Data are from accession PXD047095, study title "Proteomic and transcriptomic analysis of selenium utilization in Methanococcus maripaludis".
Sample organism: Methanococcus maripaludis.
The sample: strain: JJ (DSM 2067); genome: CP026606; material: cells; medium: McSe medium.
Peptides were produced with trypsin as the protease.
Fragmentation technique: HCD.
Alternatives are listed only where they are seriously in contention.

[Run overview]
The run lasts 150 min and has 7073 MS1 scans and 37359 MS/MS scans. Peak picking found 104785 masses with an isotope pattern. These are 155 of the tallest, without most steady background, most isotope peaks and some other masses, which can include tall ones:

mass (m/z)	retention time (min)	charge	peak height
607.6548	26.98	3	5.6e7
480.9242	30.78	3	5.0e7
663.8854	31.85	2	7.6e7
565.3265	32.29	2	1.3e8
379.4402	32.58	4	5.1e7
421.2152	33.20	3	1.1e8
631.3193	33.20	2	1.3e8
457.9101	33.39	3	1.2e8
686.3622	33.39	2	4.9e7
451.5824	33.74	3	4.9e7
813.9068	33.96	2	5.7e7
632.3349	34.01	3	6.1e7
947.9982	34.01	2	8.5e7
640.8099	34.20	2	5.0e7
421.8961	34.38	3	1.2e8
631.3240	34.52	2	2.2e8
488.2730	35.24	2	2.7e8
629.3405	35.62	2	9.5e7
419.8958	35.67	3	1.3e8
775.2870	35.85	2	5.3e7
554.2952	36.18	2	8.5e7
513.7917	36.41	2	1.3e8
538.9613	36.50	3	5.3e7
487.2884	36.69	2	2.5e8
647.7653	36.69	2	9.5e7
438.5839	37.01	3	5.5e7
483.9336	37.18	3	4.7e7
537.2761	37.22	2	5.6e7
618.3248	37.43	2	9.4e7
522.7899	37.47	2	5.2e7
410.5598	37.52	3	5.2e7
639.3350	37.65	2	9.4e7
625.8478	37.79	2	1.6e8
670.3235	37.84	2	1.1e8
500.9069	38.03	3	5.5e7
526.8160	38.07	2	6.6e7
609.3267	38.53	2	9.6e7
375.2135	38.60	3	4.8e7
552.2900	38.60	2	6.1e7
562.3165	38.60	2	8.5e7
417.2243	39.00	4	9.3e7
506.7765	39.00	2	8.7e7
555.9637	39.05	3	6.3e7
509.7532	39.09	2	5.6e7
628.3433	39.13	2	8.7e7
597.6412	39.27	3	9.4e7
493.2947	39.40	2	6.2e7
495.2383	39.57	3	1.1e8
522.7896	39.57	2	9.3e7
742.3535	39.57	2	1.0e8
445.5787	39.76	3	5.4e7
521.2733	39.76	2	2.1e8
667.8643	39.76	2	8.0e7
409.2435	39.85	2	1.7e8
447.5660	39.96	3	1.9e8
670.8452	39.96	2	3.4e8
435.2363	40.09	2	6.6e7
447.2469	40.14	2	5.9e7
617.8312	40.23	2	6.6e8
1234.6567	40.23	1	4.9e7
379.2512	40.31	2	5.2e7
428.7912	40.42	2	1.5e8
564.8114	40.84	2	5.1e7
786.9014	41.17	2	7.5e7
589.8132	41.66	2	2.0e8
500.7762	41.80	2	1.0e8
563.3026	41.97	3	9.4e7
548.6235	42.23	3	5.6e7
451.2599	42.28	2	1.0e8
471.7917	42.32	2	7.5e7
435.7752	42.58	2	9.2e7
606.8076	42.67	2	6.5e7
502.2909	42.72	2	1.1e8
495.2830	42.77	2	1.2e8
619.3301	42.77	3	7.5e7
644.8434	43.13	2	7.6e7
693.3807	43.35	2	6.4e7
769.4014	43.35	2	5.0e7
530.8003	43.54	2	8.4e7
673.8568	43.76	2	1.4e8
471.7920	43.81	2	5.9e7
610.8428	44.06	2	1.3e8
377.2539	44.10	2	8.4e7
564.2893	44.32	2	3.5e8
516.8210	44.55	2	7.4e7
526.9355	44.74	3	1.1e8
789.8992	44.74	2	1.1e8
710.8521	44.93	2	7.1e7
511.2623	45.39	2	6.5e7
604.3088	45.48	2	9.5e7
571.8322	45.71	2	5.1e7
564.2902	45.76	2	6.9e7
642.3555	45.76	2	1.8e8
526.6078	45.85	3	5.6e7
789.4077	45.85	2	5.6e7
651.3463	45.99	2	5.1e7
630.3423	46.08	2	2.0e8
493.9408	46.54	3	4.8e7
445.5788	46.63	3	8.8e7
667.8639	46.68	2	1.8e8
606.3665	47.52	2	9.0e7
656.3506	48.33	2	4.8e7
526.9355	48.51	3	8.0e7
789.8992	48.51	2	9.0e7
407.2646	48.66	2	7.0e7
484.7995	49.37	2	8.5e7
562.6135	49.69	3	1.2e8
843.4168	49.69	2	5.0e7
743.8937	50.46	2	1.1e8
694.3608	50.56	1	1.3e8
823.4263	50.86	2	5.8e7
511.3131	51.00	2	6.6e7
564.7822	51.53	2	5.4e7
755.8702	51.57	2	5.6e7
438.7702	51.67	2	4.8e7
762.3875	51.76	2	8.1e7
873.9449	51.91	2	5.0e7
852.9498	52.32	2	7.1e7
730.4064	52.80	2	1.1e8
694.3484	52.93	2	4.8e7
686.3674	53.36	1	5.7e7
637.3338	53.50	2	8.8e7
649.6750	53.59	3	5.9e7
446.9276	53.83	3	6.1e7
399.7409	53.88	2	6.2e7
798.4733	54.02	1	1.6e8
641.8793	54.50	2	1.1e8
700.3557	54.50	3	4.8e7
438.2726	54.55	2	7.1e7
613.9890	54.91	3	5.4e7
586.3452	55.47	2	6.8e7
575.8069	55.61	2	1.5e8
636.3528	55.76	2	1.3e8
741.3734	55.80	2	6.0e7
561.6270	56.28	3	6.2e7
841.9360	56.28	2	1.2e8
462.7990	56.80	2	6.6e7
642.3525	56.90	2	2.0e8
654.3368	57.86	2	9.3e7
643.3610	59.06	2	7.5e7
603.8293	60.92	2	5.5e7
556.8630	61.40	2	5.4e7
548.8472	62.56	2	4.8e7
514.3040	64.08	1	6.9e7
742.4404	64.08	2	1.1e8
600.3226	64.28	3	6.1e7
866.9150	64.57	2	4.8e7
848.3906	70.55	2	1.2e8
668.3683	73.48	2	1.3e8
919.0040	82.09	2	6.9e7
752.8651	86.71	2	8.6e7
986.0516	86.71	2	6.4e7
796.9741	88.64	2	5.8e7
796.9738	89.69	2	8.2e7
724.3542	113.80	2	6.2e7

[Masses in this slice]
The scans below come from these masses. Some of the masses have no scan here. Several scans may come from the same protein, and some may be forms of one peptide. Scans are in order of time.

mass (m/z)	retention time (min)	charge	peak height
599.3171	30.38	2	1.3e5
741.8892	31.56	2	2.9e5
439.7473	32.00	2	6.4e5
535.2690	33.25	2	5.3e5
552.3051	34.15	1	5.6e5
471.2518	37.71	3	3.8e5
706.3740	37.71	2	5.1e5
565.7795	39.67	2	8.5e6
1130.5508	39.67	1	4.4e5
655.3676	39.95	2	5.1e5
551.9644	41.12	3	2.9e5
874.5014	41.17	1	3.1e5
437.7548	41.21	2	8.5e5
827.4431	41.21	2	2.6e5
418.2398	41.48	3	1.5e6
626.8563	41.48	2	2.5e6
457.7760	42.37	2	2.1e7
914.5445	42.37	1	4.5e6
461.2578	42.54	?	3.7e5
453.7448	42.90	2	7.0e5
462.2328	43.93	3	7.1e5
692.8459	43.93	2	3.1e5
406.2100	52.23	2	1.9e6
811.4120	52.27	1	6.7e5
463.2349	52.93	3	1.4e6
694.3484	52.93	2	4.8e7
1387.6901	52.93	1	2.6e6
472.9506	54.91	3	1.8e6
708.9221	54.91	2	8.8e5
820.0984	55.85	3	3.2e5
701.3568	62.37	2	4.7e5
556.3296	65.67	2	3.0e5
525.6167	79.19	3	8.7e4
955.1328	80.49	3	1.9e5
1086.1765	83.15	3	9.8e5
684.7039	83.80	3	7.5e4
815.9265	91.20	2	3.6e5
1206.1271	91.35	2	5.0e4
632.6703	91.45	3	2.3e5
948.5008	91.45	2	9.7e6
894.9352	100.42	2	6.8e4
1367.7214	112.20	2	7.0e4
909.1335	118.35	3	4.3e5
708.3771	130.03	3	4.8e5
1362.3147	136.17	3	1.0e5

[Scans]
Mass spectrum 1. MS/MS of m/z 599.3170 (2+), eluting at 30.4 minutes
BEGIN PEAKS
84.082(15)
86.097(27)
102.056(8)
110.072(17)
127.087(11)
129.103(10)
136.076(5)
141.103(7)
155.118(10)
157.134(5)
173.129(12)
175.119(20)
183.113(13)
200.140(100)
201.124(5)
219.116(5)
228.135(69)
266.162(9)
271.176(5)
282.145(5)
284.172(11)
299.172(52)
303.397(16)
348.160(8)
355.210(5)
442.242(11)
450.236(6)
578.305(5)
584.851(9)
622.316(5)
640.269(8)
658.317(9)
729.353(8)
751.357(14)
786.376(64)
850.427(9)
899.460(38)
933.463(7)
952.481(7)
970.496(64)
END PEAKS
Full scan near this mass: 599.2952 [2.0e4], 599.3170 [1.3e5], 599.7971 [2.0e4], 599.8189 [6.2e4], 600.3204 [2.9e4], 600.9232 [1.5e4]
Peak labels: 284.172 y2 +HK, 355.210 y3 +A, 442.242 y4 +S, 658.317 y6 +SE, 729.353 y7 +A, 786.376 y8 +G, 899.460 y9 +L, 450.236 y9^2+, 970.496 y10 +A, 228.135 b2 +NI, 299.172 b3 +A, 129.103 y1-H2O, 266.162 y2-H2O, 952.481 y10-H2O, 282.145 b3-NH3, 200.140 a2, 271.176 a3, 84.082 imm(K-NH3), 86.097 imm(L/I), 102.056 imm(E), 110.072 imm(H)
Sequences that fit:
- NIALGASESAHK [firm]

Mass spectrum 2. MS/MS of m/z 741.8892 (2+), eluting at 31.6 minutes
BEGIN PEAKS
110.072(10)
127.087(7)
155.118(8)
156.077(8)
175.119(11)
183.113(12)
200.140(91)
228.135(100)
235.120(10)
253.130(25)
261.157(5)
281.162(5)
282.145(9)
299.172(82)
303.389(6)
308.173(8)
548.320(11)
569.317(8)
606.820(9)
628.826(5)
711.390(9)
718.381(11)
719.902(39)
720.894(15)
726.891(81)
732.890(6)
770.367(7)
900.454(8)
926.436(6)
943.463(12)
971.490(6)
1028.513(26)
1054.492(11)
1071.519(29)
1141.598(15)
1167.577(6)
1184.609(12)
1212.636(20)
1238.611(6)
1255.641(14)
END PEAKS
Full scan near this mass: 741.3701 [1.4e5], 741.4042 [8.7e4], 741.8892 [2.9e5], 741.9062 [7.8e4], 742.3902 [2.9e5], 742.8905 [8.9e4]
Peak labels: 261.157 y2 +NK, 569.317 y4 +HK[Carbamyl], 943.463 y8, 1071.519 y10 +GA, 1184.609 y11 +L, 1255.641 y12 +A, 228.135 b2 +NI, 299.172 b3 +A, 926.436 y8-NH3, 1054.492 y10-NH3, 1167.577 y11-NH3, 1238.611 y12-NH3, 281.162 b3-H2O, 282.145 b3-NH3, 200.140 a2, 732.890 precursor-H2O^2+, 110.072 imm(H)
Sequences that fit:
- NIALGASESAHK[Carbamyl]NK [tentative]

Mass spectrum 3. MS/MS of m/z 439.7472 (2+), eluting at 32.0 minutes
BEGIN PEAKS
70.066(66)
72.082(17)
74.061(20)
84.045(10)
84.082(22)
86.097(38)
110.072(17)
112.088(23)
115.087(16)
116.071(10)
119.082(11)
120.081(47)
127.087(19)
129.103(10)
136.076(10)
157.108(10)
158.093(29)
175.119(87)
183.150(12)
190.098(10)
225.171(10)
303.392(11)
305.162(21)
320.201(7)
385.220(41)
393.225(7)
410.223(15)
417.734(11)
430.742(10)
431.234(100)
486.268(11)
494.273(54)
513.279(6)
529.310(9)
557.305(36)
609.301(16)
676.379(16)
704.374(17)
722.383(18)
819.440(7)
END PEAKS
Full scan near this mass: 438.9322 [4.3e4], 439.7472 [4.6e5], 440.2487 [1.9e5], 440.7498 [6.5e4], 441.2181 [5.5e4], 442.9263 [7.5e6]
Peak labels: 175.119 y1 +R, 393.225 y3 +AF, 494.273 y4 +T, 609.301 y5 +D, 722.383 y6 +L, 385.220 b3 +RLD, 486.268 b4 +T, 557.305 b5 +A, 704.374 b6 +F, 157.108 y1-H2O, 158.093 y1-NH3, 305.162 y2-NH3, 529.310 a5, 676.379 a6, 430.742 precursor-H2O^2+, 431.234 precursor-NH3^2+, 74.061 imm(T), 86.097 imm(L/I), 112.088 imm(R-NH3), 120.081 imm(F)
Sequences that fit:
- RLDTAFR [firm]

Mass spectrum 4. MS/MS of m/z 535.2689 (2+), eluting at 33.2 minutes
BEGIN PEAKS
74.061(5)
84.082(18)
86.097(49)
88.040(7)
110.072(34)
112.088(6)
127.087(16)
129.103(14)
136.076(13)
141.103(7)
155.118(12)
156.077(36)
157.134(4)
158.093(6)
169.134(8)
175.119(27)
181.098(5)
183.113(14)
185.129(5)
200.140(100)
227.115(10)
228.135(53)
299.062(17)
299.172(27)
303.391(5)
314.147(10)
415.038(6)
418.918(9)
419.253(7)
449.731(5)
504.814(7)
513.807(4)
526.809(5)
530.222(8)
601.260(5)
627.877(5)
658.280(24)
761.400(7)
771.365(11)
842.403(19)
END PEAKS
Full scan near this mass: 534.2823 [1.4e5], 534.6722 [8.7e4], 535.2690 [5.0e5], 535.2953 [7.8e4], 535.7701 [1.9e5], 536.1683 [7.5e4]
Compared with scan 1, this peptide measures about 128.10 Da lighter. Shared peaks include that scan's b2 and b3. Moved by the same mass: scan 1's y2 to 156.077 (y1 here), y3 to 227.115 (y2 here), y4 to 314.147 (y3 here), y6 to 530.222 (y5 here), y7 to 601.260 (y6 here).
Peak labels: 156.077 y1 +H, 227.115 y2 +A, 314.147 y3 +S, 530.222 y5 +SE, 601.260 y6 +A, 658.280 y7 +G, 771.365 y8 +L, 842.403 y9 +A, 228.135 b2 +NI, 299.172 b3 +A, 200.140 a2, 157.134 internal IA-CO, 185.129 internal IA, 86.097 imm(L/I), 110.072 imm(H)
Sequences that fit:
- NIALGASESAH [firm]

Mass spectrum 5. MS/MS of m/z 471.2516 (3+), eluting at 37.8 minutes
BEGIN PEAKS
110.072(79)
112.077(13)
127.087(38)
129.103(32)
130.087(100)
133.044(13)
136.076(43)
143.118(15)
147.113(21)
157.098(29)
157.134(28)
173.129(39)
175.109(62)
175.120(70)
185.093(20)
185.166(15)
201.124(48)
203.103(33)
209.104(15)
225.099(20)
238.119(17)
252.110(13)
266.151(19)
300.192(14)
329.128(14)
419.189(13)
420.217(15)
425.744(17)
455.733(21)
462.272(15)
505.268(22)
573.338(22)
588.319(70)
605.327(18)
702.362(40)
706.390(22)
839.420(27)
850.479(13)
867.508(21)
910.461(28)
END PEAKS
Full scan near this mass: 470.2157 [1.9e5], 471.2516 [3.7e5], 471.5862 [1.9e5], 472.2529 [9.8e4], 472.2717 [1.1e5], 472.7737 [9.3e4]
Peak labels: 147.113 y1 +K, 588.319 y5, 702.362 y6 +N, 839.420 y7 +H, 420.217 y7^2+, 910.461 y8 +A, 455.733 y8^2+, 505.268 y9^2+ +V, 605.327 y11^2+ +SL, 203.103 b2 +TT, 129.103 y1-H2O, 130.087 y1-NH3, 185.093 b2-H2O, 175.109 a2, 173.129 internal SL-CO, 201.124 internal SL, 209.104 internal AH, 252.110 internal HN, 300.192 internal SLV, 329.128 internal PAC[Carbamidomethyl], 110.072 imm(H), 133.044 imm(C(cam))
Sequences that fit:
- TTSLVAHNPAC[Carbamidomethyl]IK [firm]

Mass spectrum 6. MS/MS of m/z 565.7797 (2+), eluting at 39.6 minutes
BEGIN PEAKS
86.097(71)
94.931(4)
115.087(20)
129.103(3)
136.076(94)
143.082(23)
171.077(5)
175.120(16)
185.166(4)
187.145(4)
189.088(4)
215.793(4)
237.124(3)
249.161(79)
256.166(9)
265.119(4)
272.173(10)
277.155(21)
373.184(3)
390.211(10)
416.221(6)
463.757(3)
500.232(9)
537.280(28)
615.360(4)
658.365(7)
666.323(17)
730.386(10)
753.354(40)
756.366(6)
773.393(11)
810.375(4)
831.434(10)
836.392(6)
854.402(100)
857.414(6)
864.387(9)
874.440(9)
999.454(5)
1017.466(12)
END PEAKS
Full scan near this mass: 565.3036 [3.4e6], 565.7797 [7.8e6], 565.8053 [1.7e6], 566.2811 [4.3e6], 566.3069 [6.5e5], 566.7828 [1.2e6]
Peak labels: 175.120 y1 +R, 390.211 y3 +SQ, 537.280 y4 +F, 666.323 y5 +E, 753.354 y6 +S, 854.402 y7 +T, 1017.466 y8 +Y, 277.155 b2 +LY, 373.184 y3-NH3, 836.392 y7-H2O, 999.454 y8-H2O, 500.232 y8-H2O^2+, 810.375 b7-H2O, 249.161 a2, 171.077 internal TS-H2O, 189.088 internal TS, 237.124 internal YT-CO, 265.119 internal YT, 86.097 imm(L/I), 136.076 imm(Y)
Sequences that fit:
- LYTSEFSQR [firm]

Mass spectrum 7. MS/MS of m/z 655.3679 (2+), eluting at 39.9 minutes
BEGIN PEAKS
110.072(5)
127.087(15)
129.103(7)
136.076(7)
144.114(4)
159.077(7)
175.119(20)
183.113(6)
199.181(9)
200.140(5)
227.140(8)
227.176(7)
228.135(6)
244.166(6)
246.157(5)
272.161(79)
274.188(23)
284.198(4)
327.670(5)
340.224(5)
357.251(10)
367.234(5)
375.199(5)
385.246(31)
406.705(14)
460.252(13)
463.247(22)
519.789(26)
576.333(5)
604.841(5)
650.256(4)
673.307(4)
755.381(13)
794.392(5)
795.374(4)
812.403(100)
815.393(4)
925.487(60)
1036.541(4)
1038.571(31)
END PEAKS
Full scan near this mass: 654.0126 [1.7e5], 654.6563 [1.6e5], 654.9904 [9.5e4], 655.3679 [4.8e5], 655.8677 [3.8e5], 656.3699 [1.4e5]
Peak labels: 175.119 y1 +R, 274.188 y2 +V, 460.252 y4 +GE, 755.381 y6 +TH[Carbamidomethyl], 812.403 y7 +G, 406.705 y7^2+, 925.487 y8 +I, 463.247 y8^2+, 1038.571 y9 +L, 519.789 y9^2+, 576.333 y10^2+ +I, 604.841 y11^2+ +G, 159.077 b2 +TG, 272.161 b3 +I, 385.246 b4 +L, 1036.541 b10, 794.392 y7-H2O, 795.374 y7-NH3, 367.234 b4-H2O, 244.166 a3, 357.251 a4, 199.181 internal IL-CO, 227.176 internal IL, 284.198 internal GIL, 110.072 imm(H)
Sequences that fit:
- TGILIGTH[Carbamidomethyl]GEVR [fair]

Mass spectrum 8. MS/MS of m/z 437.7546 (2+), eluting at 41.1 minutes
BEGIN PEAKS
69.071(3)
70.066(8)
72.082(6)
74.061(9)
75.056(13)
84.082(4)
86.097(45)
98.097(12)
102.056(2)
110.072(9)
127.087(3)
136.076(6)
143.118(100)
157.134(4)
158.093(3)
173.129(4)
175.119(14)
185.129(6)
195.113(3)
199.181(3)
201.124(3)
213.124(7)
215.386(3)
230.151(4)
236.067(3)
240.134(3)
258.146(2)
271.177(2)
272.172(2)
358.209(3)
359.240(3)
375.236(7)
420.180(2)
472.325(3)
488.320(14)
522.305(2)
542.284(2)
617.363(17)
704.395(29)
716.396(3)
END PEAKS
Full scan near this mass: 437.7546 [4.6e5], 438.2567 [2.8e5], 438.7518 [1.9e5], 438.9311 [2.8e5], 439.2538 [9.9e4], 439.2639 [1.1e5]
Peak labels: 375.236 y3 +LRS, 488.320 y4 +I, 617.363 y5 +E, 201.124 b2 +IS, 258.146 b3 +G, 358.209 y3-NH3, 240.134 b3-H2O, 173.129 a2, 230.151 a3, 86.097 imm(L/I), 102.056 imm(E)
Sequences that fit:
- ISGEILRS [good]

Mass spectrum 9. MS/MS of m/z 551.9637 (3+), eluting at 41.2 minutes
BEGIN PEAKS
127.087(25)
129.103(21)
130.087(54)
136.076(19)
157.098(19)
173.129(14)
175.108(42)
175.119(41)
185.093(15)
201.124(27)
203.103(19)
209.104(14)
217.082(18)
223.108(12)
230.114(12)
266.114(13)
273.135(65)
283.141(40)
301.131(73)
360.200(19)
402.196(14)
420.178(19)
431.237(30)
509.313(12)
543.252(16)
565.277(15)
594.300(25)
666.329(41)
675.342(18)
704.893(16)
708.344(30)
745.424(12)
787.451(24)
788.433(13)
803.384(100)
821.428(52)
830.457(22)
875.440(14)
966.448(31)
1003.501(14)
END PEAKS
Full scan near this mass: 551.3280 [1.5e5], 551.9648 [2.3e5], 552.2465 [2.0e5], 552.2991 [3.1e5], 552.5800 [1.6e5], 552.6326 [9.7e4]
Peak labels: 830.457 y7, 203.103 b2 +TT, 129.103 y1-H2O, 130.087 y1-NH3, 201.124 y2-NH3, 185.093 b2-H2O, 175.108 a2
Sequences that fit:
- TTSLVAHNPAC[Carbamidomethyl]IK[Carbamyl]AK [speculative]

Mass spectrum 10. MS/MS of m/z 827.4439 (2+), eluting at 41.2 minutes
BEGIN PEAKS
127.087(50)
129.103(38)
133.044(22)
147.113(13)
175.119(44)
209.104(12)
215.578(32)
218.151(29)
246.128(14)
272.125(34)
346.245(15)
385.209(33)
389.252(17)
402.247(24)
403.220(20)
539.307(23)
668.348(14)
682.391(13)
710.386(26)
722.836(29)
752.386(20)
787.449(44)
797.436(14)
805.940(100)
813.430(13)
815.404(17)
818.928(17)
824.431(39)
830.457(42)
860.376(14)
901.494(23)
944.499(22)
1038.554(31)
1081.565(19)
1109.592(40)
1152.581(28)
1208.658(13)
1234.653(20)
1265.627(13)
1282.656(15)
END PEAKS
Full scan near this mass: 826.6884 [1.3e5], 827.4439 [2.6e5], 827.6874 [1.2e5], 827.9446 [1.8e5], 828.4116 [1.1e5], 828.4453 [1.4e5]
Compared with scan 5, the neutral mass is about 242.14 Da heavier. Shared peaks include that scan's y1. Moved by the same mass: scan 5's y5 to 830.457 (y7 here), y6 to 944.499 (y8 here), y7 to 1081.565 (y9 here).
Peak labels: 147.113 y1 +K, 218.151 y2 +A, 389.252 y3 +K[Carbamyl], 830.457 y7, 944.499 y8 +N, 1081.565 y9 +H, 403.220 b4, 710.386 b7 +VAH, 824.431 b8 +N, 1265.627 b12, 129.103 y1-H2O, 813.430 y7-NH3, 272.125 b3-H2O, 385.209 b4-H2O, 682.391 a7, 818.928 precursor-NH3^2+, 133.044 imm(C(cam))
Sequences that fit:
- TTSLVAHNPAC[Carbamidomethyl]IK[Carbamyl]AK [good]

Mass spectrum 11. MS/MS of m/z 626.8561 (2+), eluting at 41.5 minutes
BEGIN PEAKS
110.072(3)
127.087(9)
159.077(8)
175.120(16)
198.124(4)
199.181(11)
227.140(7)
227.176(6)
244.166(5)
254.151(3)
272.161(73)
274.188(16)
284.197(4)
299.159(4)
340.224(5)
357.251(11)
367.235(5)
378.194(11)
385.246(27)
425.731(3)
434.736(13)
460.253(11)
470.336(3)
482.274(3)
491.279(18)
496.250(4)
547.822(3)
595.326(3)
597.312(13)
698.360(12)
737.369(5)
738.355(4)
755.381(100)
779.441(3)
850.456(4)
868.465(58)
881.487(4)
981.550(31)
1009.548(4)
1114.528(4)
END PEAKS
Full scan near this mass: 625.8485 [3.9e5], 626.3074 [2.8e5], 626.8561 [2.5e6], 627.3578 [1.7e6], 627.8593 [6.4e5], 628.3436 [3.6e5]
Peak labels: 175.120 y1 +R, 274.188 y2 +V, 460.253 y4 +GE, 597.312 y5 +H, 698.360 y6 +T, 755.381 y7 +G, 378.194 y7^2+, 868.465 y8 +I, 434.736 y8^2+, 981.550 y9 +L, 491.279 y9^2+, 547.822 y10^2+ +I, 159.077 b2 +TG, 272.161 b3 +I, 385.246 b4 +L, 737.369 y7-H2O, 738.355 y7-NH3, 850.456 y8-H2O, 425.731 y8-H2O^2+, 482.274 y9-H2O^2+, 254.151 b3-H2O, 367.235 b4-H2O, 244.166 a3, 357.251 a4, 199.181 internal IL-CO, 227.176 internal IL, 284.197 internal GIL, 110.072 imm(H)
Sequences that fit:
- TGILIGTHGEVR [firm]

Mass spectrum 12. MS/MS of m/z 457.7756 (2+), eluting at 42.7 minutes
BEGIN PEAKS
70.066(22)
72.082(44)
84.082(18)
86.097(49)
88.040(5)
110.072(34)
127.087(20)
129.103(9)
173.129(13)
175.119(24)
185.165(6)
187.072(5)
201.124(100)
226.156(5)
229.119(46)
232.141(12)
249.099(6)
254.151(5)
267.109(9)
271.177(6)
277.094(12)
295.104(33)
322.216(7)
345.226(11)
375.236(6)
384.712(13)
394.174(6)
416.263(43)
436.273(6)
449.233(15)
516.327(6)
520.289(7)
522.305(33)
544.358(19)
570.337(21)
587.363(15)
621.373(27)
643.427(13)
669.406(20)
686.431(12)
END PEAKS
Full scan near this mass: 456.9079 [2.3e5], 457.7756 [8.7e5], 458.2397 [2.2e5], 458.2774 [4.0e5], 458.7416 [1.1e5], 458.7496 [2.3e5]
Peak labels: 175.119 y1 +R, 232.141 y2 +G, 345.226 y3 +I, 416.263 y4 +A, 587.363 y5 +K[Carbamyl], 686.431 y6 +V, 229.119 b2 +DI, 570.337 y5-NH3, 669.406 y6-NH3, 88.040 a1, 201.124 a2, 271.177 internal VK[Carbamyl], 72.082 imm(V), 86.097 imm(L/I)
Sequences that fit:
- DIVK[Carbamyl]AIGR [good]

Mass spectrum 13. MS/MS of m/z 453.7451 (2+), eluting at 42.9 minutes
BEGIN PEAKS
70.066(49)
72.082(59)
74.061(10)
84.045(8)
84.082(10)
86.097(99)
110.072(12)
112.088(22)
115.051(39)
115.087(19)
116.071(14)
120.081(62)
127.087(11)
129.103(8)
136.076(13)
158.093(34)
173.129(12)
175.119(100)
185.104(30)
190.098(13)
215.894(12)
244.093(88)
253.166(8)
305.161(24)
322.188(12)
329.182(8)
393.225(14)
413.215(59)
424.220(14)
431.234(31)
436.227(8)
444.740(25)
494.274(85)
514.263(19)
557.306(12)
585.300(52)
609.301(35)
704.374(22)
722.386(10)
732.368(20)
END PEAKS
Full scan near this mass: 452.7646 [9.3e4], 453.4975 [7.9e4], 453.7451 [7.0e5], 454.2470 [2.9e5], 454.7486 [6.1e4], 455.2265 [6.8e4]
Relative to scan 3, this peptide measures about 28.00 Da heavier. Shared peaks include that scan's y1, y3, y4, y5 and y6. Moved by the same mass: scan 3's b3 to 413.215, b4 to 514.263, b5 to 585.300, b6 to 732.368.
Peak labels: 175.119 y1 +R, 322.188 y2 +F, 393.225 y3 +A, 494.274 y4 +T, 609.301 y5 +D, 722.386 y6 +L, 185.104 b1 +[Formyl]-R, 413.215 b3 +LD, 514.263 b4 +T, 585.300 b5 +A, 732.368 b6 +F, 158.093 y1-NH3, 305.161 y2-NH3, 704.374 y6-H2O, 557.306 a5, 444.740 precursor-H2O^2+, 74.061 imm(T), 86.097 imm(L/I), 112.088 imm(R-NH3), 120.081 imm(F)
Sequences that fit:
- [Formyl]-RLDTAFR [good]

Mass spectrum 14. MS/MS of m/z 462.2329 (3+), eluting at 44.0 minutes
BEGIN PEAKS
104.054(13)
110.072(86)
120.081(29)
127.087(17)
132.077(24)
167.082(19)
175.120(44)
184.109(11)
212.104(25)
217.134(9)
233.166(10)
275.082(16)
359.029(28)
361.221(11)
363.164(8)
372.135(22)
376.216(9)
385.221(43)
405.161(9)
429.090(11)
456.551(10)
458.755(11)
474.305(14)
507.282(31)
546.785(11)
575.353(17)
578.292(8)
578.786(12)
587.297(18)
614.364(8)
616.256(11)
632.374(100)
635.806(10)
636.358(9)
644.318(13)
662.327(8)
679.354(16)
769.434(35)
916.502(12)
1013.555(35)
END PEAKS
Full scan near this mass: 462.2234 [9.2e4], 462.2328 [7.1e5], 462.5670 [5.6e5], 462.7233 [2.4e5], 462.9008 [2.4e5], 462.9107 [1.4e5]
Peak labels: 175.120 y1 +R, 361.221 y3 +SV, 474.305 y4 +L, 575.353 y5 +T, 632.374 y6 +G, 769.434 y7 +H, 385.221 y7^2+, 916.502 y8 +F, 458.755 y8^2+, 1013.555 y9 +P, 507.282 y9^2+, 587.297 y10^2+ +C[Carbamidomethyl], 644.318 y11^2+ +N, 212.104 b2 +PN, 372.135 b3 +C[Carbamidomethyl], 616.256 b5 +PF, 614.364 y6-H2O, 376.216 y7-H2O^2+, 578.292 y10-H2O^2+, 578.786 y10-NH3^2+, 635.806 y11-NH3^2+, 184.109 a2, 275.082 internal NC[Carbamidomethyl], 405.161 internal C[Carbamidomethyl]PF, 110.072 imm(H), 120.081 imm(F)
Sequences that fit:
- PNC[Carbamidomethyl]PFHGTLSVR [firm]

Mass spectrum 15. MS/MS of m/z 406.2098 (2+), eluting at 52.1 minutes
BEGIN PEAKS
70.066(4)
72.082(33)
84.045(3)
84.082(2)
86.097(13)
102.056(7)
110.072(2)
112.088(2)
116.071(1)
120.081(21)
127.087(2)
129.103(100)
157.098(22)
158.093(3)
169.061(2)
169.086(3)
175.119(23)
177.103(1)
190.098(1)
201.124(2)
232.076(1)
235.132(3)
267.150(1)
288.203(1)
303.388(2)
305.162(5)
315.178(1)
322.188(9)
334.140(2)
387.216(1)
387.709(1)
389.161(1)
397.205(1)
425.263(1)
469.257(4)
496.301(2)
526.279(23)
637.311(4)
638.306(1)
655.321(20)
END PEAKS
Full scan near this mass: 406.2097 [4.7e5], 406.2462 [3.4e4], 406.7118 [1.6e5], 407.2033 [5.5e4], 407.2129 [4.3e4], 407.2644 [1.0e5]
Peak labels: 175.119 y1 +R, 322.188 y2 +F, 469.257 y3 +F, 526.279 y4 +G, 655.321 y5 +E, 157.098 b2 +GV, 158.093 y1-NH3, 305.162 y2-NH3, 129.103 a2, 397.205 precursor-H2O^2+, 334.140 internal EGF, 72.082 imm(V), 84.045 imm(E-H2O), 102.056 imm(E), 112.088 imm(R-NH3), 120.081 imm(F)
Sequences that fit:
- GVEGFFR [firm]

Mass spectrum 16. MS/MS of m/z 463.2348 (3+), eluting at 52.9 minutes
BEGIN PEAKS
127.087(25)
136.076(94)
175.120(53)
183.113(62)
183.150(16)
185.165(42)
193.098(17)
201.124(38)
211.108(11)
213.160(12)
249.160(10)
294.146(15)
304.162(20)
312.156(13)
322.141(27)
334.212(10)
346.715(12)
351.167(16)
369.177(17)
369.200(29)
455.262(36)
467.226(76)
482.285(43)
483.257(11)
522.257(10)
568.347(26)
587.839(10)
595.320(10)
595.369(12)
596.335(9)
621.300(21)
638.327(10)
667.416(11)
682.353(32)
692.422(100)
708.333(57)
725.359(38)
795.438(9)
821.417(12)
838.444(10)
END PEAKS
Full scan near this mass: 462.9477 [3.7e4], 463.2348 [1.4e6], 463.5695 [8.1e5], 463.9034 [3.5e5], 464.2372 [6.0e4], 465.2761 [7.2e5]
Peak labels: 175.120 y1 +R, 304.162 y2 +E, 467.226 y3 +Y, 638.327 y4 +K[Carbamyl], 725.359 y5 +S, 838.444 y6 +I, 621.300 y4-NH3, 708.333 y5-NH3, 821.417 y6-NH3, 211.108 b2-H2O, 312.156 b3-H2O, 369.177 b4-H2O, 201.124 a2, 322.141 internal TGY, 136.076 imm(Y)
Sequences that fit:
- EVTGYISK[Carbamyl]YER [good]

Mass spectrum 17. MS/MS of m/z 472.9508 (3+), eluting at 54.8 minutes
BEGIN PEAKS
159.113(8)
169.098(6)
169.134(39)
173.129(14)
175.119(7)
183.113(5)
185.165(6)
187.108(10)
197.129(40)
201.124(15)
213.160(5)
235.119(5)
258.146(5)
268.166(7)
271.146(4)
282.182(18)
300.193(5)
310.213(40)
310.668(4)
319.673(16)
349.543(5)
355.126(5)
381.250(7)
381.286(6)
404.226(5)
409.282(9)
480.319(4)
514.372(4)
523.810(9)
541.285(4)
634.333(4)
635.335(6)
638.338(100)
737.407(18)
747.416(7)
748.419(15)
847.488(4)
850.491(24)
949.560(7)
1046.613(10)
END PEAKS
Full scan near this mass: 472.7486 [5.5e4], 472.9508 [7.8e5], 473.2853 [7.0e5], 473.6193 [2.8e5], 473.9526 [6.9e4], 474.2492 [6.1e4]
Peak labels: 175.119 y1 +R, 404.226 y4 +TAG, 541.285 y5 +H, 271.146 y5^2+, 638.338 y6 +P, 319.673 y6^2+, 737.407 y7 +V, 850.491 y8 +L, 949.560 y9 +V, 1046.613 y10 +P, 523.810 y10^2+, 201.124 b2 +IS, 300.193 b3 +V, 310.668 y6-H2O^2+, 183.113 b2-H2O, 282.182 b3-H2O, 173.129 a2, 159.113 internal SV-CO, 169.098 internal AP, 169.134 internal PV-CO, 185.165 internal VL-CO, 187.108 internal SV, 197.129 internal PV, 213.160 internal VL, 235.119 internal PH, 258.146 internal SVA, 268.166 internal VAP, 310.213 internal PVL, 381.250 internal APVL, 409.282 internal PVLV
Sequences that fit:
- ISVAPVLVPHTAGR [firm]

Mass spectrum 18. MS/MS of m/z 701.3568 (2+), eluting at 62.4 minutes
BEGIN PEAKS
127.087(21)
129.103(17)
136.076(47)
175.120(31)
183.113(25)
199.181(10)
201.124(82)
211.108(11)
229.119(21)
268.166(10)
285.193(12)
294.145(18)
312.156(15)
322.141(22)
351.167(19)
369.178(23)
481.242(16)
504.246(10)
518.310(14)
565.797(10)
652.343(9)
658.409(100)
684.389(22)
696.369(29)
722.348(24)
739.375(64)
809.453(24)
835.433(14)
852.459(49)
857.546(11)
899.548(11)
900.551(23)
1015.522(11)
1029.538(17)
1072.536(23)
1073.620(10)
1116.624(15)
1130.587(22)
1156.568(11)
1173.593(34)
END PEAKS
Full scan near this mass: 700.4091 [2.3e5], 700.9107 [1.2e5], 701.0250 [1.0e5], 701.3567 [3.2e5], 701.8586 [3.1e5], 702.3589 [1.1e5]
Peak labels: 175.120 y1 +R, 652.343 y4 +KYE[Carbamidomethyl], 739.375 y5 +S, 852.459 y6 +I, 1015.522 y7 +Y, 1072.536 y8 +G, 1173.593 y9 +T, 229.119 b2 +EV, 722.348 y5-NH3, 835.433 y6-NH3, 1156.568 y9-NH3, 211.108 b2-H2O, 312.156 b3-H2O, 369.178 b4-H2O, 201.124 a2, 322.141 internal TGY, 136.076 imm(Y)
Sequences that fit:
- EVTGYISKYE[Carbamidomethyl]R [speculative]
- EVTGYISK[Carbamidomethyl]YER [speculative]
Positional isomers that this scan does not fully resolve.

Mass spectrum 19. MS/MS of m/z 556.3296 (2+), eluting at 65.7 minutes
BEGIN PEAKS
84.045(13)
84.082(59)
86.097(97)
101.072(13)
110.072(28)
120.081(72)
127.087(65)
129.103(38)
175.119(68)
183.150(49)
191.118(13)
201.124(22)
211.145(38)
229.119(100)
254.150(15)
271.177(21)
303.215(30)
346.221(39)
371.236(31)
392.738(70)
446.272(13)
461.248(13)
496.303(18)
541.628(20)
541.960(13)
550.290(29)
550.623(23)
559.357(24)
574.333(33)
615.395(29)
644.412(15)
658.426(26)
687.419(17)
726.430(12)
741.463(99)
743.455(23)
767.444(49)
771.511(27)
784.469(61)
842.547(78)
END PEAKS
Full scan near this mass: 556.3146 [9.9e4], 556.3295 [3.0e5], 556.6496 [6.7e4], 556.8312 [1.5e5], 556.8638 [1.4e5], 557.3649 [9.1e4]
Peak labels: 175.119 y1 +R, 346.221 y2 +K[Carbamyl], 461.248 y3 +D, 574.333 y4 +I, 687.419 y5 +L, 784.469 y6 +P, 392.738 y6^2+, 229.119 b2 +ID, 767.444 y6-NH3, 201.124 a2, 86.097 imm(L/I)
Sequences that fit:
- IDVPLIDK[Carbamyl]R [good]

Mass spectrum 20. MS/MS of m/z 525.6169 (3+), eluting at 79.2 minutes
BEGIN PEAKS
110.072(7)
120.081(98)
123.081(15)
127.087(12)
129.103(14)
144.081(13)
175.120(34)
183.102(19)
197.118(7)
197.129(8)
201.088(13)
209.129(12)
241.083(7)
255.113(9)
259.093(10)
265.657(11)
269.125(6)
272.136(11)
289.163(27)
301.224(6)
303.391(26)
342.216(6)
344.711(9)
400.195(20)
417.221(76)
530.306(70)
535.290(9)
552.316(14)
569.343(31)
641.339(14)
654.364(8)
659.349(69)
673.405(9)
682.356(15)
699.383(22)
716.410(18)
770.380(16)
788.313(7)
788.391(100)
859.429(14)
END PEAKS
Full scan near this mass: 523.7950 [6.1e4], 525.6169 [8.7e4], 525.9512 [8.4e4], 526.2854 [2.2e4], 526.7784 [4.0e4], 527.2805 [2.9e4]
Peak labels: 175.120 y1 +R, 289.163 y2 +N, 417.221 y3 +Q, 530.306 y4 +I, 265.657 y4^2+, 659.349 y5 +E, 788.391 y6 +E, 859.429 y7 +A, 569.343 b5, 716.410 b6 +F, 272.136 y2-NH3, 400.195 y3-NH3, 641.339 y5-H2O, 770.380 y6-H2O, 552.316 b5-NH3, 699.383 b6-NH3, 201.088 internal AE, 241.083 internal EE-H2O, 259.093 internal EE, 342.216 internal GLK[Carbamyl], 120.081 imm(F)
Sequences that fit:
- IGLK[Carbamyl]NFAEEIQNR [tentative]
- [Carbamyl]-IGLKNFAEEIQNR [speculative]
Positional isomers that this scan does not fully resolve.

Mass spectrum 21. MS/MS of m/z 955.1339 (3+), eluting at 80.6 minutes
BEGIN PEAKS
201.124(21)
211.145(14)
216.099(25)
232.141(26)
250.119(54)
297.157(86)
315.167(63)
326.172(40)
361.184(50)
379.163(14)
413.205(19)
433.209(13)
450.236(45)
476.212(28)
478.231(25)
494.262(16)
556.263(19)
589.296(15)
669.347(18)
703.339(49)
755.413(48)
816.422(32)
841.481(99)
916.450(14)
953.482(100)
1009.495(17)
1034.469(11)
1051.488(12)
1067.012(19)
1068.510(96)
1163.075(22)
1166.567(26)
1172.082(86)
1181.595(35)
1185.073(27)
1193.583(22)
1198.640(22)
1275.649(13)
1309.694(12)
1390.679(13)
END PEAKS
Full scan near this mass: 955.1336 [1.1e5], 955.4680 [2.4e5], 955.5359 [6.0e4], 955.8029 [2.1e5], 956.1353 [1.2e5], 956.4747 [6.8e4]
Peak labels: 232.141 y2 +GR, 361.184 y3 +E, 476.212 y4 +D, 589.296 y5 +I, 703.339 y6 +N, 816.422 y7 +I, 953.482 y8 +H, 1193.583 y20^2+, 201.124 b2 +VT, 315.167 b3 +N, 478.231 b4 +Y, 1185.073 y20-NH3^2+, 297.157 b3-H2O, 450.236 a4, 326.172 internal PID, 379.163 internal TNY, 413.205 internal PIDS
Sequences that fit:
- VTNYPIDSVME[Methyl]YEKLNHINIDEGR [speculative]
- VTNYPIDSVMEYE[Methyl]KLNHINIDEGR [speculative]
- VTNYPIDSVMEYEK[Methyl]LNHINIDEGR [speculative]
Positional isomers that this scan does not fully resolve.

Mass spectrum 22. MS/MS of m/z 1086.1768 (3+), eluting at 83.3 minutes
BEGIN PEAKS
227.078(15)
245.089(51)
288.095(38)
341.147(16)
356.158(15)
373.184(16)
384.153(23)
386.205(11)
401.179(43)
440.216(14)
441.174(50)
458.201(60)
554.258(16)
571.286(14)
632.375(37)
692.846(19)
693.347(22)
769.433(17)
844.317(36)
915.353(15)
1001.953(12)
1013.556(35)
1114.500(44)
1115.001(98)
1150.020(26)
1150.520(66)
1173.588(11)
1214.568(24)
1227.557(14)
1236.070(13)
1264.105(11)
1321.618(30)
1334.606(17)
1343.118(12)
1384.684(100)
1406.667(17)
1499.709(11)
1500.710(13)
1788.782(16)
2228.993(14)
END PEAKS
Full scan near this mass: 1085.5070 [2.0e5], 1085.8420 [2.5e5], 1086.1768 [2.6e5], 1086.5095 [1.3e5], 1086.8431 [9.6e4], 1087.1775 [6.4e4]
Relative to scan 14, this peptide measures about 1871.83 Da heavier. The peaks in common include that scan's y6, y7 and y9.
Peak labels: 632.375 y6, 769.433 y7 +H, 1013.556 y9 +PF, 1173.588 y10 +C[Carbamidomethyl], 1384.684 y12 +PN, 692.846 y12^2+, 1499.709 y13 +D, 1788.782 y15 +C[Carbamidomethyl]E, 1114.500 y19^2+, 1150.020 y20^2+ +A, 341.147 internal PEN, 440.216 internal PENV, 693.347 y12^2+ 13C, 1115.001 y19^2+ 13C, 1150.520 y20^2+ 13C, 1500.710 y13 13C
Sequences that fit:
- MSNIGIDVKAPENVC[Carbamidomethyl]EDPNC[Carbamidomethyl]PFHGTLSVR [good]

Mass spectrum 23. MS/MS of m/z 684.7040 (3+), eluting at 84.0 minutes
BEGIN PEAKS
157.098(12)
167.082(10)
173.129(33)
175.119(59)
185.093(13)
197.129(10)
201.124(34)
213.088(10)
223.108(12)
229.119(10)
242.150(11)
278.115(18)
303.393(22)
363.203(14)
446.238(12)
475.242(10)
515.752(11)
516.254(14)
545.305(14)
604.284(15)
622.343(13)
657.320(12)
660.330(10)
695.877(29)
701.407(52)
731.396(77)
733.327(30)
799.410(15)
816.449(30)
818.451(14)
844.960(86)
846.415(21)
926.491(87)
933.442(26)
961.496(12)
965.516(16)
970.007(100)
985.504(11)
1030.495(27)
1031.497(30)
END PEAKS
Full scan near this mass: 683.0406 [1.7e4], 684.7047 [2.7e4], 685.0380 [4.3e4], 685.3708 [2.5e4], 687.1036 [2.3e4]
Peak labels: 175.119 y1 +R, 701.407 y6, 622.343 y11^2+, 695.877 y12^2+ +F, 731.396 y13^2+ +A, 816.449 y15^2+ +GI, 844.960 y16^2+ +G, 926.491 y17^2+ +Y, 970.007 y18^2+ +S, 201.124 b2 +IS, 799.410 y7-NH3, 985.504 y9-NH3, 961.496 y18-NH3^2+, 173.129 a2, 157.098 internal SP-CO, 167.082 internal SP-H2O, 185.093 internal SP, 242.150 internal LQ, 278.115 internal YGG
Sequences that fit:
- ISYGGIAFLQSVDVSPSRR [firm]

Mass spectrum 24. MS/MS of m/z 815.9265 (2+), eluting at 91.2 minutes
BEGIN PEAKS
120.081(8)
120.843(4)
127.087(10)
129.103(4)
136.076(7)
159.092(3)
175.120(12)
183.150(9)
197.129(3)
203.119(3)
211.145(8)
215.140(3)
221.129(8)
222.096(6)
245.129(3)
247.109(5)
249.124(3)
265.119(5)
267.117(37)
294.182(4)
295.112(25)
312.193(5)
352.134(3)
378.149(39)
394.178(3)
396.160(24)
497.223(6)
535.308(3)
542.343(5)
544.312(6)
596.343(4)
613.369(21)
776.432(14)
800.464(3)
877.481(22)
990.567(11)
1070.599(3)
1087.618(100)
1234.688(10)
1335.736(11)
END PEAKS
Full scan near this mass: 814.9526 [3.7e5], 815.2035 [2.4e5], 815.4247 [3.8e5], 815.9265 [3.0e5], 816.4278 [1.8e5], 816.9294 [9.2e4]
Peak labels: 175.120 y1 +R, 613.369 y5, 776.432 y6 +Y, 877.481 y7 +T, 990.567 y8 +L, 1087.618 y9 +P, 544.312 y9^2+, 1234.688 y10 +F, 1335.736 y11 +T, 295.112 b2 +MY, 396.160 b3 +T, 596.343 y5-NH3, 1070.599 y9-NH3, 535.308 y9-H2O^2+, 378.149 b3-H2O, 267.117 a2, 183.150 internal PL-CO, 197.129 internal PV, 211.145 internal PL, 215.140 internal LT, 221.129 internal TF-CO, 245.129 internal FP, 247.109 internal YT-H2O, 249.124 internal TF, 265.119 internal YT, 294.182 internal PLT-H2O, 312.193 internal PLT, 120.081 imm(F), 136.076 imm(Y)
Sequences that fit:
- MYTFPLTYPVIER via the M+1 peak [firm]

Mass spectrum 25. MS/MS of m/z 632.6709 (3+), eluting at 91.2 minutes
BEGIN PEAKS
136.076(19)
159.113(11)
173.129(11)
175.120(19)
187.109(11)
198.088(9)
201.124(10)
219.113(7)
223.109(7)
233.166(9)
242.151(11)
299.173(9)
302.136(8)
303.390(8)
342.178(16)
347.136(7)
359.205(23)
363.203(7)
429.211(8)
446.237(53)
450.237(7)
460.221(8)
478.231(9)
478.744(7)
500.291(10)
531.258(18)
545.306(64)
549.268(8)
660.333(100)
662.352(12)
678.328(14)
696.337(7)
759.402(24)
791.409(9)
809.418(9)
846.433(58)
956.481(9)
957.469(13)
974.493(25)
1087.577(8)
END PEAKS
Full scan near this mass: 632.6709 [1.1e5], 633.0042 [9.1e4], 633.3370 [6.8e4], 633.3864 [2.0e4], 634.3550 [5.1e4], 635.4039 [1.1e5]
Relative to scan 23, this peptide measures about 156.10 Da lighter. Shared peaks include that scan's b2 and y1. Shifted by that mass: that scan's y6 to 545.306 (y5 here).
Peak labels: 175.120 y1 +R, 359.205 y3 +PS, 446.237 y4 +S, 545.306 y5 +V, 660.333 y6 +D, 759.402 y7 +V, 846.433 y8 +S, 974.493 y9 +Q, 1087.577 y10 +L, 201.124 b2 +IS, 478.231 b5 +YGG, 662.352 b7 +IA, 809.418 b8 +F, 342.178 y3-NH3, 429.211 y4-NH3, 956.481 y9-H2O, 957.469 y9-NH3, 478.744 y9-H2O^2+, 460.221 b5-H2O, 791.409 b8-H2O, 173.129 a2, 450.237 a5, 159.113 internal SV-CO, 187.109 internal SV, 219.113 internal AF, 242.151 internal LQ, 299.173 internal GGIA, 302.136 internal SVD, 136.076 imm(Y)
Sequences that fit:
- ISYGGIAFLQSVDVSPSR [firm]

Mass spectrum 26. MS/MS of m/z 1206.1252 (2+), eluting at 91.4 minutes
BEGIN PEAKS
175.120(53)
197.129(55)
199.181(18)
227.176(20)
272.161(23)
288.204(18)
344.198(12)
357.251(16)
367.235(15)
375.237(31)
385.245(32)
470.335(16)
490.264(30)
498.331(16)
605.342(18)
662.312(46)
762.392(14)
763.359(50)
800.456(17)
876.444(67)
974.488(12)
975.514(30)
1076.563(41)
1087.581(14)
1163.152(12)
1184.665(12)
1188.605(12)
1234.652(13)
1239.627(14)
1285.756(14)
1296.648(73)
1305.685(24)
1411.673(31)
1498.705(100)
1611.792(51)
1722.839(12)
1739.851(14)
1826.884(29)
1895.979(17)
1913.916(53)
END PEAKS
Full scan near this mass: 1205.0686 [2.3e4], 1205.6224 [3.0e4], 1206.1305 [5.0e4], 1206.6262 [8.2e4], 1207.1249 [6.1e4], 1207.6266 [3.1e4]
Peak labels: 175.120 y1 +R, 288.204 y2 +I, 375.237 y3 +S, 490.264 y4 +D, 662.312 y6 +GD, 763.359 y7 +T, 876.444 y8 +L, 975.514 y9 +V, 1076.563 y10 +T, 1239.627 y11 +Y, 1296.648 y12 +G, 1411.673 y13 +D, 1498.705 y14 +S, 1611.792 y15 +I, 1739.851 y16 +Q, 1826.884 y17 +S, 1913.916 y18 +S, 227.176 b2 +IL, 385.245 b4 +TG, 498.331 b5 +I, 800.456 b8 +SSQ, 1722.839 y16-NH3, 367.235 b4-H2O, 199.181 a2, 357.251 a4, 470.335 a5, 272.161 internal LTG
Sequences that fit:
- ILTGISSQISDGYTVLTGDDSIR [firm]

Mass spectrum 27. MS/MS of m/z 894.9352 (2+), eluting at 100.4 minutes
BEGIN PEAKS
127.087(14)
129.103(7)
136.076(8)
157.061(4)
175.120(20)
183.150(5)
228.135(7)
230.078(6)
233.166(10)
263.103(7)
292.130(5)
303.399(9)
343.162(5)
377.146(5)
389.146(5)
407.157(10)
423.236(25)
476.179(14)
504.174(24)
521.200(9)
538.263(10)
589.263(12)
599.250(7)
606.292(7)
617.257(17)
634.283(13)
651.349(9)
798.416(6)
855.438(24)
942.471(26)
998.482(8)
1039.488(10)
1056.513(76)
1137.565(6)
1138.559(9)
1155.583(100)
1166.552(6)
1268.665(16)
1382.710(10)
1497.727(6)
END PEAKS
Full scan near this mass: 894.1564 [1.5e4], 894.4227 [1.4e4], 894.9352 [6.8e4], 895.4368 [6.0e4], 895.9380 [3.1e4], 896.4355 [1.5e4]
Peak labels: 175.120 y1 +R, 423.236 y3 +TF, 538.263 y4 +D, 651.349 y5 +L, 798.416 y6 +F, 855.438 y7 +G, 942.471 y8 +S, 1056.513 y9 +N, 1155.583 y10 +V, 1268.665 y11 +I, 1382.710 y12 +N, 1497.727 y13 +D, 292.130 b3 +SGF, 407.157 b4 +D, 521.200 b5 +N, 634.283 b6 +I, 1039.488 y9-NH3, 1137.565 y10-H2O, 1138.559 y10-NH3, 389.146 b4-H2O, 504.174 b5-NH3, 617.257 b6-NH3, 606.292 a6, 228.135 internal NI, 230.078 internal DN, 263.103 internal FD, 343.162 internal DNI, 377.146 internal FDN
Sequences that fit:
- SGFDNIVNSGFLDTFR [firm]

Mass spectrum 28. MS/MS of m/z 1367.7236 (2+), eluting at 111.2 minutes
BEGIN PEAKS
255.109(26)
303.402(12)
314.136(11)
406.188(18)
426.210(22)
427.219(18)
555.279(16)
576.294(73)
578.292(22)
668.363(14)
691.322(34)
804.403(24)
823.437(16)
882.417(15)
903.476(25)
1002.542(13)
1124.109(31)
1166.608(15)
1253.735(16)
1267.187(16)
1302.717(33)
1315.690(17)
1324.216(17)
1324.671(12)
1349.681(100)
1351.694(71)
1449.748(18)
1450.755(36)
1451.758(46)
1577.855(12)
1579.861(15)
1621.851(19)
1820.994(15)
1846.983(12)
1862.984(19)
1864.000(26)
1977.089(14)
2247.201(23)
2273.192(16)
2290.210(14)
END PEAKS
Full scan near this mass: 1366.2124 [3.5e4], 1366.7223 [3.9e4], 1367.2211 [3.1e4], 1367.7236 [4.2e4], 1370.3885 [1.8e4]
Peak labels: 406.188 y3 +AC[Carbamidomethyl]R, 576.294 y5 +GI, 691.322 y6 +D, 804.403 y7 +I, 903.476 y8 +V, 1002.542 y9 +V, 1450.755 y13, 314.136 internal PSE, 427.219 internal PSEL, 555.279 internal PSELGA, 1451.758 y13 13C
Sequences that fit:
- MAGTKPSELGALKVGQ[Deamidated]YVVIDGIAC[Carbamidomethyl]R [tentative]

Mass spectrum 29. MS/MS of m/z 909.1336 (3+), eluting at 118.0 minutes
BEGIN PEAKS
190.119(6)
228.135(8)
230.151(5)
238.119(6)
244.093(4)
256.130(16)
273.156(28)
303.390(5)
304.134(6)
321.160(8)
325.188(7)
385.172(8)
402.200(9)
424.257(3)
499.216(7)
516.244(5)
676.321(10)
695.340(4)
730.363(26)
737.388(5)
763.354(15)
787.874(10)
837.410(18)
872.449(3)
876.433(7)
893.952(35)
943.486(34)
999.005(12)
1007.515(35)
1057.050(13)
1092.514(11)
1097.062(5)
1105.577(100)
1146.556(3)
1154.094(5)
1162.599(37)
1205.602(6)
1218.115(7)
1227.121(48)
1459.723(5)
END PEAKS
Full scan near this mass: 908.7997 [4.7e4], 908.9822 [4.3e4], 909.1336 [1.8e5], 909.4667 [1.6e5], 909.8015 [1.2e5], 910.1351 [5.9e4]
Peak labels: 1146.556 y10, 1459.723 y13 +ALE, 730.363 y13^2+, 787.874 y14^2+ +D, 837.410 y15^2+ +V, 893.952 y16^2+ +L, 943.486 y17^2+ +V, 1007.515 y18^2+ +Q, 1057.050 y19^2+ +V, 1105.577 y20^2+ +P, 1162.599 y21^2+ +N, 1227.121 y22^2+ +E, 273.156 b2 +TK[Carbamyl], 402.200 b3 +E, 516.244 b4 +N, 999.005 y18-NH3^2+, 1097.062 y20-NH3^2+, 1154.094 y21-NH3^2+, 1218.115 y22-H2O^2+, 256.130 b2-NH3, 385.172 b3-NH3, 499.216 b4-NH3, 695.340 b6-NH3, 228.135 internal VQ, 244.093 internal EN, 325.188 internal PVQ, 424.257 internal PVQV
Sequences that fit:
- TK[Carbamyl]ENPVQVLVDALENSGPREETTR [tentative]

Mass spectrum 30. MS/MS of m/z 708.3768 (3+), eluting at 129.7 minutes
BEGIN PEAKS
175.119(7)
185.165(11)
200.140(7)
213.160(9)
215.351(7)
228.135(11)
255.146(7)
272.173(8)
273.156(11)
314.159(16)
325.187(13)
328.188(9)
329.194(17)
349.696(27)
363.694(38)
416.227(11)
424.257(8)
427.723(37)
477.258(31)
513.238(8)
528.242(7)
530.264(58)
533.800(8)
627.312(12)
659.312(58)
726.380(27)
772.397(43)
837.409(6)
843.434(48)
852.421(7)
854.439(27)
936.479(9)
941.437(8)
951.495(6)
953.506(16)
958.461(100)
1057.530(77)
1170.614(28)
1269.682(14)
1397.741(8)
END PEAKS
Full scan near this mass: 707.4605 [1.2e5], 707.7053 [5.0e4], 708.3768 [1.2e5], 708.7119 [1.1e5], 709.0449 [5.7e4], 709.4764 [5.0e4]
Peak labels: 175.119 y1 +R, 272.173 y2 +P, 329.194 y3 +G, 416.227 y4 +S, 659.312 y6 +EN, 772.397 y7 +L, 843.434 y8 +A, 958.461 y9 +D, 1057.530 y10 +V, 1170.614 y11 +L, 1269.682 y12 +V, 1397.741 y13 +Q, 530.264 b4, 627.312 b5 +P, 314.159 b5^2+, 726.380 b6 +V, 363.694 b6^2+, 854.439 b7 +Q, 427.723 b7^2+, 953.506 b8 +V, 477.258 b8^2+, 533.800 b9^2+ +L, 255.146 y2-NH3, 941.437 y9-NH3, 837.409 b7-NH3, 936.479 b8-NH3, 185.165 internal VL-CO, 200.140 internal VQ-CO, 213.160 internal VL, 228.135 internal VQ, 325.187 internal PVQ, 328.188 internal LVD, 424.257 internal PVQV
Sequences that fit:
- [Carbamidomethyl]-TKENPVQVLVDALENSGPR [speculative]
- TKE[Carbamidomethyl]NPVQVLVDALENSGPR [speculative]
- TK[Carbamidomethyl]ENPVQVLVDALENSGPR [speculative]
Positional isomers that this scan does not fully resolve.

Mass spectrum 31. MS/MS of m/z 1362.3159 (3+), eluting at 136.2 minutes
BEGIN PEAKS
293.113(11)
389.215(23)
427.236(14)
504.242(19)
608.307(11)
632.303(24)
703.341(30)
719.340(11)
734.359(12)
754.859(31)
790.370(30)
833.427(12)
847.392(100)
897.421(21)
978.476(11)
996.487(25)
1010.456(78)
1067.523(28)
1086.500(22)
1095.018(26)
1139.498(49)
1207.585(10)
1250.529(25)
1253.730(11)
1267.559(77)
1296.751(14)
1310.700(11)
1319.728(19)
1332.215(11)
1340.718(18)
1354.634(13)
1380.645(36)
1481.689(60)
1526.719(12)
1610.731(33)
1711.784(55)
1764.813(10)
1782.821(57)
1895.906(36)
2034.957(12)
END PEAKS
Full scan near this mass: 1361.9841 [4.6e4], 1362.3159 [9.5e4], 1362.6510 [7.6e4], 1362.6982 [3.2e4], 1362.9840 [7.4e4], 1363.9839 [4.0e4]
Peak labels: 389.215 y3 +DVR, 504.242 y4 +D, 632.303 y5 +Q, 703.341 y6 +A, 790.370 y7 +S, 847.392 y8 +G, 1010.456 y9 +Y, 1139.498 y10 +E, 1267.559 y11 +Q, 1380.645 y12 +I, 1481.689 y13 +T, 1610.731 y14 +E, 1711.784 y15 +T, 1782.821 y16 +A, 1895.906 y17 +L, 608.307 b5, 1250.529 y11-NH3, 1764.813 y16-H2O, 1067.523 y19-H2O^2+, 293.113 internal EY
Sequences that fit:
- YPFTVSM[Oxidation]AVASAE[Methyl]TAYE[Methyl]AQKLATETIQEYGSAQDDVR [speculative]
- YPFTVSM[Oxidation]AVASAE[Methyl]TAYEAQK[Methyl]LATETIQEYGSAQDDVR [speculative]
- YPFTVSM[Oxidation]AVASAETAYE[Methyl]AQK[Methyl]LATETIQEYGSAQDDVR [speculative]
Positional isomers that this scan does not fully resolve.

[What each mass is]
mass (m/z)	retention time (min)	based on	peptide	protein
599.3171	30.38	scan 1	NIALGASESAHK	rps7
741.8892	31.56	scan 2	NIALGASESAHK[Carbamyl]NK (only a guess)	rps7, if the peptide is right
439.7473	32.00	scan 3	RLDTAFR	rps7
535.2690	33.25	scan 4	NIALGASESAH	rps7
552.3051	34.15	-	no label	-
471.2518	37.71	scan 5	TTSLVAHNPAC[Carbamidomethyl]IK	rps17
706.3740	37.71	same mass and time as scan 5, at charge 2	TTSLVAHNPAC[Carbamidomethyl]IK	rps17
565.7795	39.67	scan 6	LYTSEFSQR	Uncharacterized protein (A0A8T4H418)
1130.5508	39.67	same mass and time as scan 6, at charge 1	LYTSEFSQR	Uncharacterized protein (A0A8T4H418)
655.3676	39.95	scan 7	TGILIGTH[Carbamidomethyl]GEVR (uncertain)	RNA-processing protein (A0A7J9P5L3), if the peptide is right
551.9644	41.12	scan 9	TTSLVAHNPAC[Carbamidomethyl]IK[Carbamyl]AK (only a guess)	rps17, if the peptide is right
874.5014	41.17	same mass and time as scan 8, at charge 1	ISGEILRS	Uncharacterized protein (A0A8T4H418)
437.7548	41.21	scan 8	ISGEILRS	Uncharacterized protein (A0A8T4H418)
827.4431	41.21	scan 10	TTSLVAHNPAC[Carbamidomethyl]IK[Carbamyl]AK	rps17
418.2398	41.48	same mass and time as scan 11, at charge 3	TGILIGTHGEVR	RNA-processing protein (A0A7J9P5L3)
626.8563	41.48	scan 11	TGILIGTHGEVR	RNA-processing protein (A0A7J9P5L3)
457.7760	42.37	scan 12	DIVK[Carbamyl]AIGR	RNA-processing protein (A0A7J9P5L3)
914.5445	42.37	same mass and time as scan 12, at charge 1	DIVK[Carbamyl]AIGR	RNA-processing protein (A0A7J9P5L3)
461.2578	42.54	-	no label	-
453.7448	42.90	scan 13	[Formyl]-RLDTAFR	rps7
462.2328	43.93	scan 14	PNC[Carbamidomethyl]PFHGTLSVR	rps17
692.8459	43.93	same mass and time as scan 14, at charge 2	PNC[Carbamidomethyl]PFHGTLSVR	rps17
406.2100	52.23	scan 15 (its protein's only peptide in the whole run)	GVEGFFR	Uroporphyrinogen-III synthase (A0A8T4CNG8) (rests on one peptide)
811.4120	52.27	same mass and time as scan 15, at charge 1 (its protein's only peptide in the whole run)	GVEGFFR	Uroporphyrinogen-III synthase (A0A8T4CNG8) (rests on one peptide)
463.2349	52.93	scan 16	EVTGYISK[Carbamyl]YER	rps17
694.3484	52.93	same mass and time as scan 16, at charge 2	EVTGYISK[Carbamyl]YER	rps17
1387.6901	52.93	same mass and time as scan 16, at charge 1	EVTGYISK[Carbamyl]YER	rps17
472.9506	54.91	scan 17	ISVAPVLVPHTAGR	rps7
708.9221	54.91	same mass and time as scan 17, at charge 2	ISVAPVLVPHTAGR	rps7
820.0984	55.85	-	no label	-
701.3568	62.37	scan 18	EVTGYISKYE[Carbamidomethyl]R (only a guess)	rps17, if the peptide is right
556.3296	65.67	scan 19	IDVPLIDK[Carbamyl]R	eif5a
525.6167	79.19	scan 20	IGLK[Carbamyl]NFAEEIQNR (site uncertain)	Uncharacterized protein (A0A8T4H418)
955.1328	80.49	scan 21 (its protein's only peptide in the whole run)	VTNYPIDSVME[Methyl]YEKLNHINIDEGR (only a guess)	[methyl-Co(III) methanol-specific corrinoid protein]:coenzyme M methyltransferase (A0A7J9NMQ4), if the peptide is right (rests on one peptide)
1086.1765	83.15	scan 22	MSNIGIDVKAPENVC[Carbamidomethyl]EDPNC[Carbamidomethyl]PFHGTLSVR	rps17
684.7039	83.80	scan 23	ISYGGIAFLQSVDVSPSRR	rps7
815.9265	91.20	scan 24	MYTFPLTYPVIER via the M+1 peak	Uncharacterized protein (A0A8T4H418)
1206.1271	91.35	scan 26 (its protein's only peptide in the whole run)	ILTGISSQISDGYTVLTGDDSIR	aroA (rests on one peptide)
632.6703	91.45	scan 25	ISYGGIAFLQSVDVSPSR	rps7
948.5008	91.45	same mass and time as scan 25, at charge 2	ISYGGIAFLQSVDVSPSR	rps7
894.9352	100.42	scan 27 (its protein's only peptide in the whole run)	SGFDNIVNSGFLDTFR	Exodeoxyribonuclease-3 (A0A7J9NIX1) (rests on one peptide)
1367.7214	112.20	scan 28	MAGTKPSELGALKVGQ[Deamidated]YVVIDGIAC[Carbamidomethyl]R (uncertain)	eif5a, if the peptide is right
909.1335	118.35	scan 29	TK[Carbamyl]ENPVQVLVDALENSGPREETTR (only a guess)	rps7, if the peptide is right
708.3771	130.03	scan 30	[Carbamidomethyl]-TKENPVQVLVDALENSGPR (only a guess)	rps7, if the peptide is right
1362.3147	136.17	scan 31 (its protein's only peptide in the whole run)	YPFTVSM[Oxidation]AVASAE[Methyl]TAYE[Methyl]AQKLATETIQEYGSAQDDVR (only a guess)	gch3, if the peptide is right (rests on one peptide)

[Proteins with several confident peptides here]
- Scans 1, 3, 4, 13, 17, 23 and 25: 6 peptides of Small ribosomal subunit protein uS7 (rps7, Q6LXI3). These scans cover residues 25-38 and 111-147 of its 188 residues. Scans 2, 29 and 30 may belong here too.
- Scans 5, 10, 14, 16 and 22: 5 peptides of Small ribosomal subunit protein uS17 (rps17, Q6LXE4). These scans cover residues 1-29, 51-61 and 66-80 of its 109 residues. Scans 9 and 18 may belong here too.
- Scans 6, 8, 20 and 24: 4 peptides of Uncharacterized protein (H0S71_07200, A0A8T4H418). These scans cover residues 165-173, 259-271, 333-345 and 392-399 of its 548 residues.
- Scans 11 and 12: 2 peptides of RNA-processing protein (H0S71_08040, A0A7J9P5L3). These scans cover residues 15-26 and 64-71 of its 184 residues. Scan 7 may belong here too.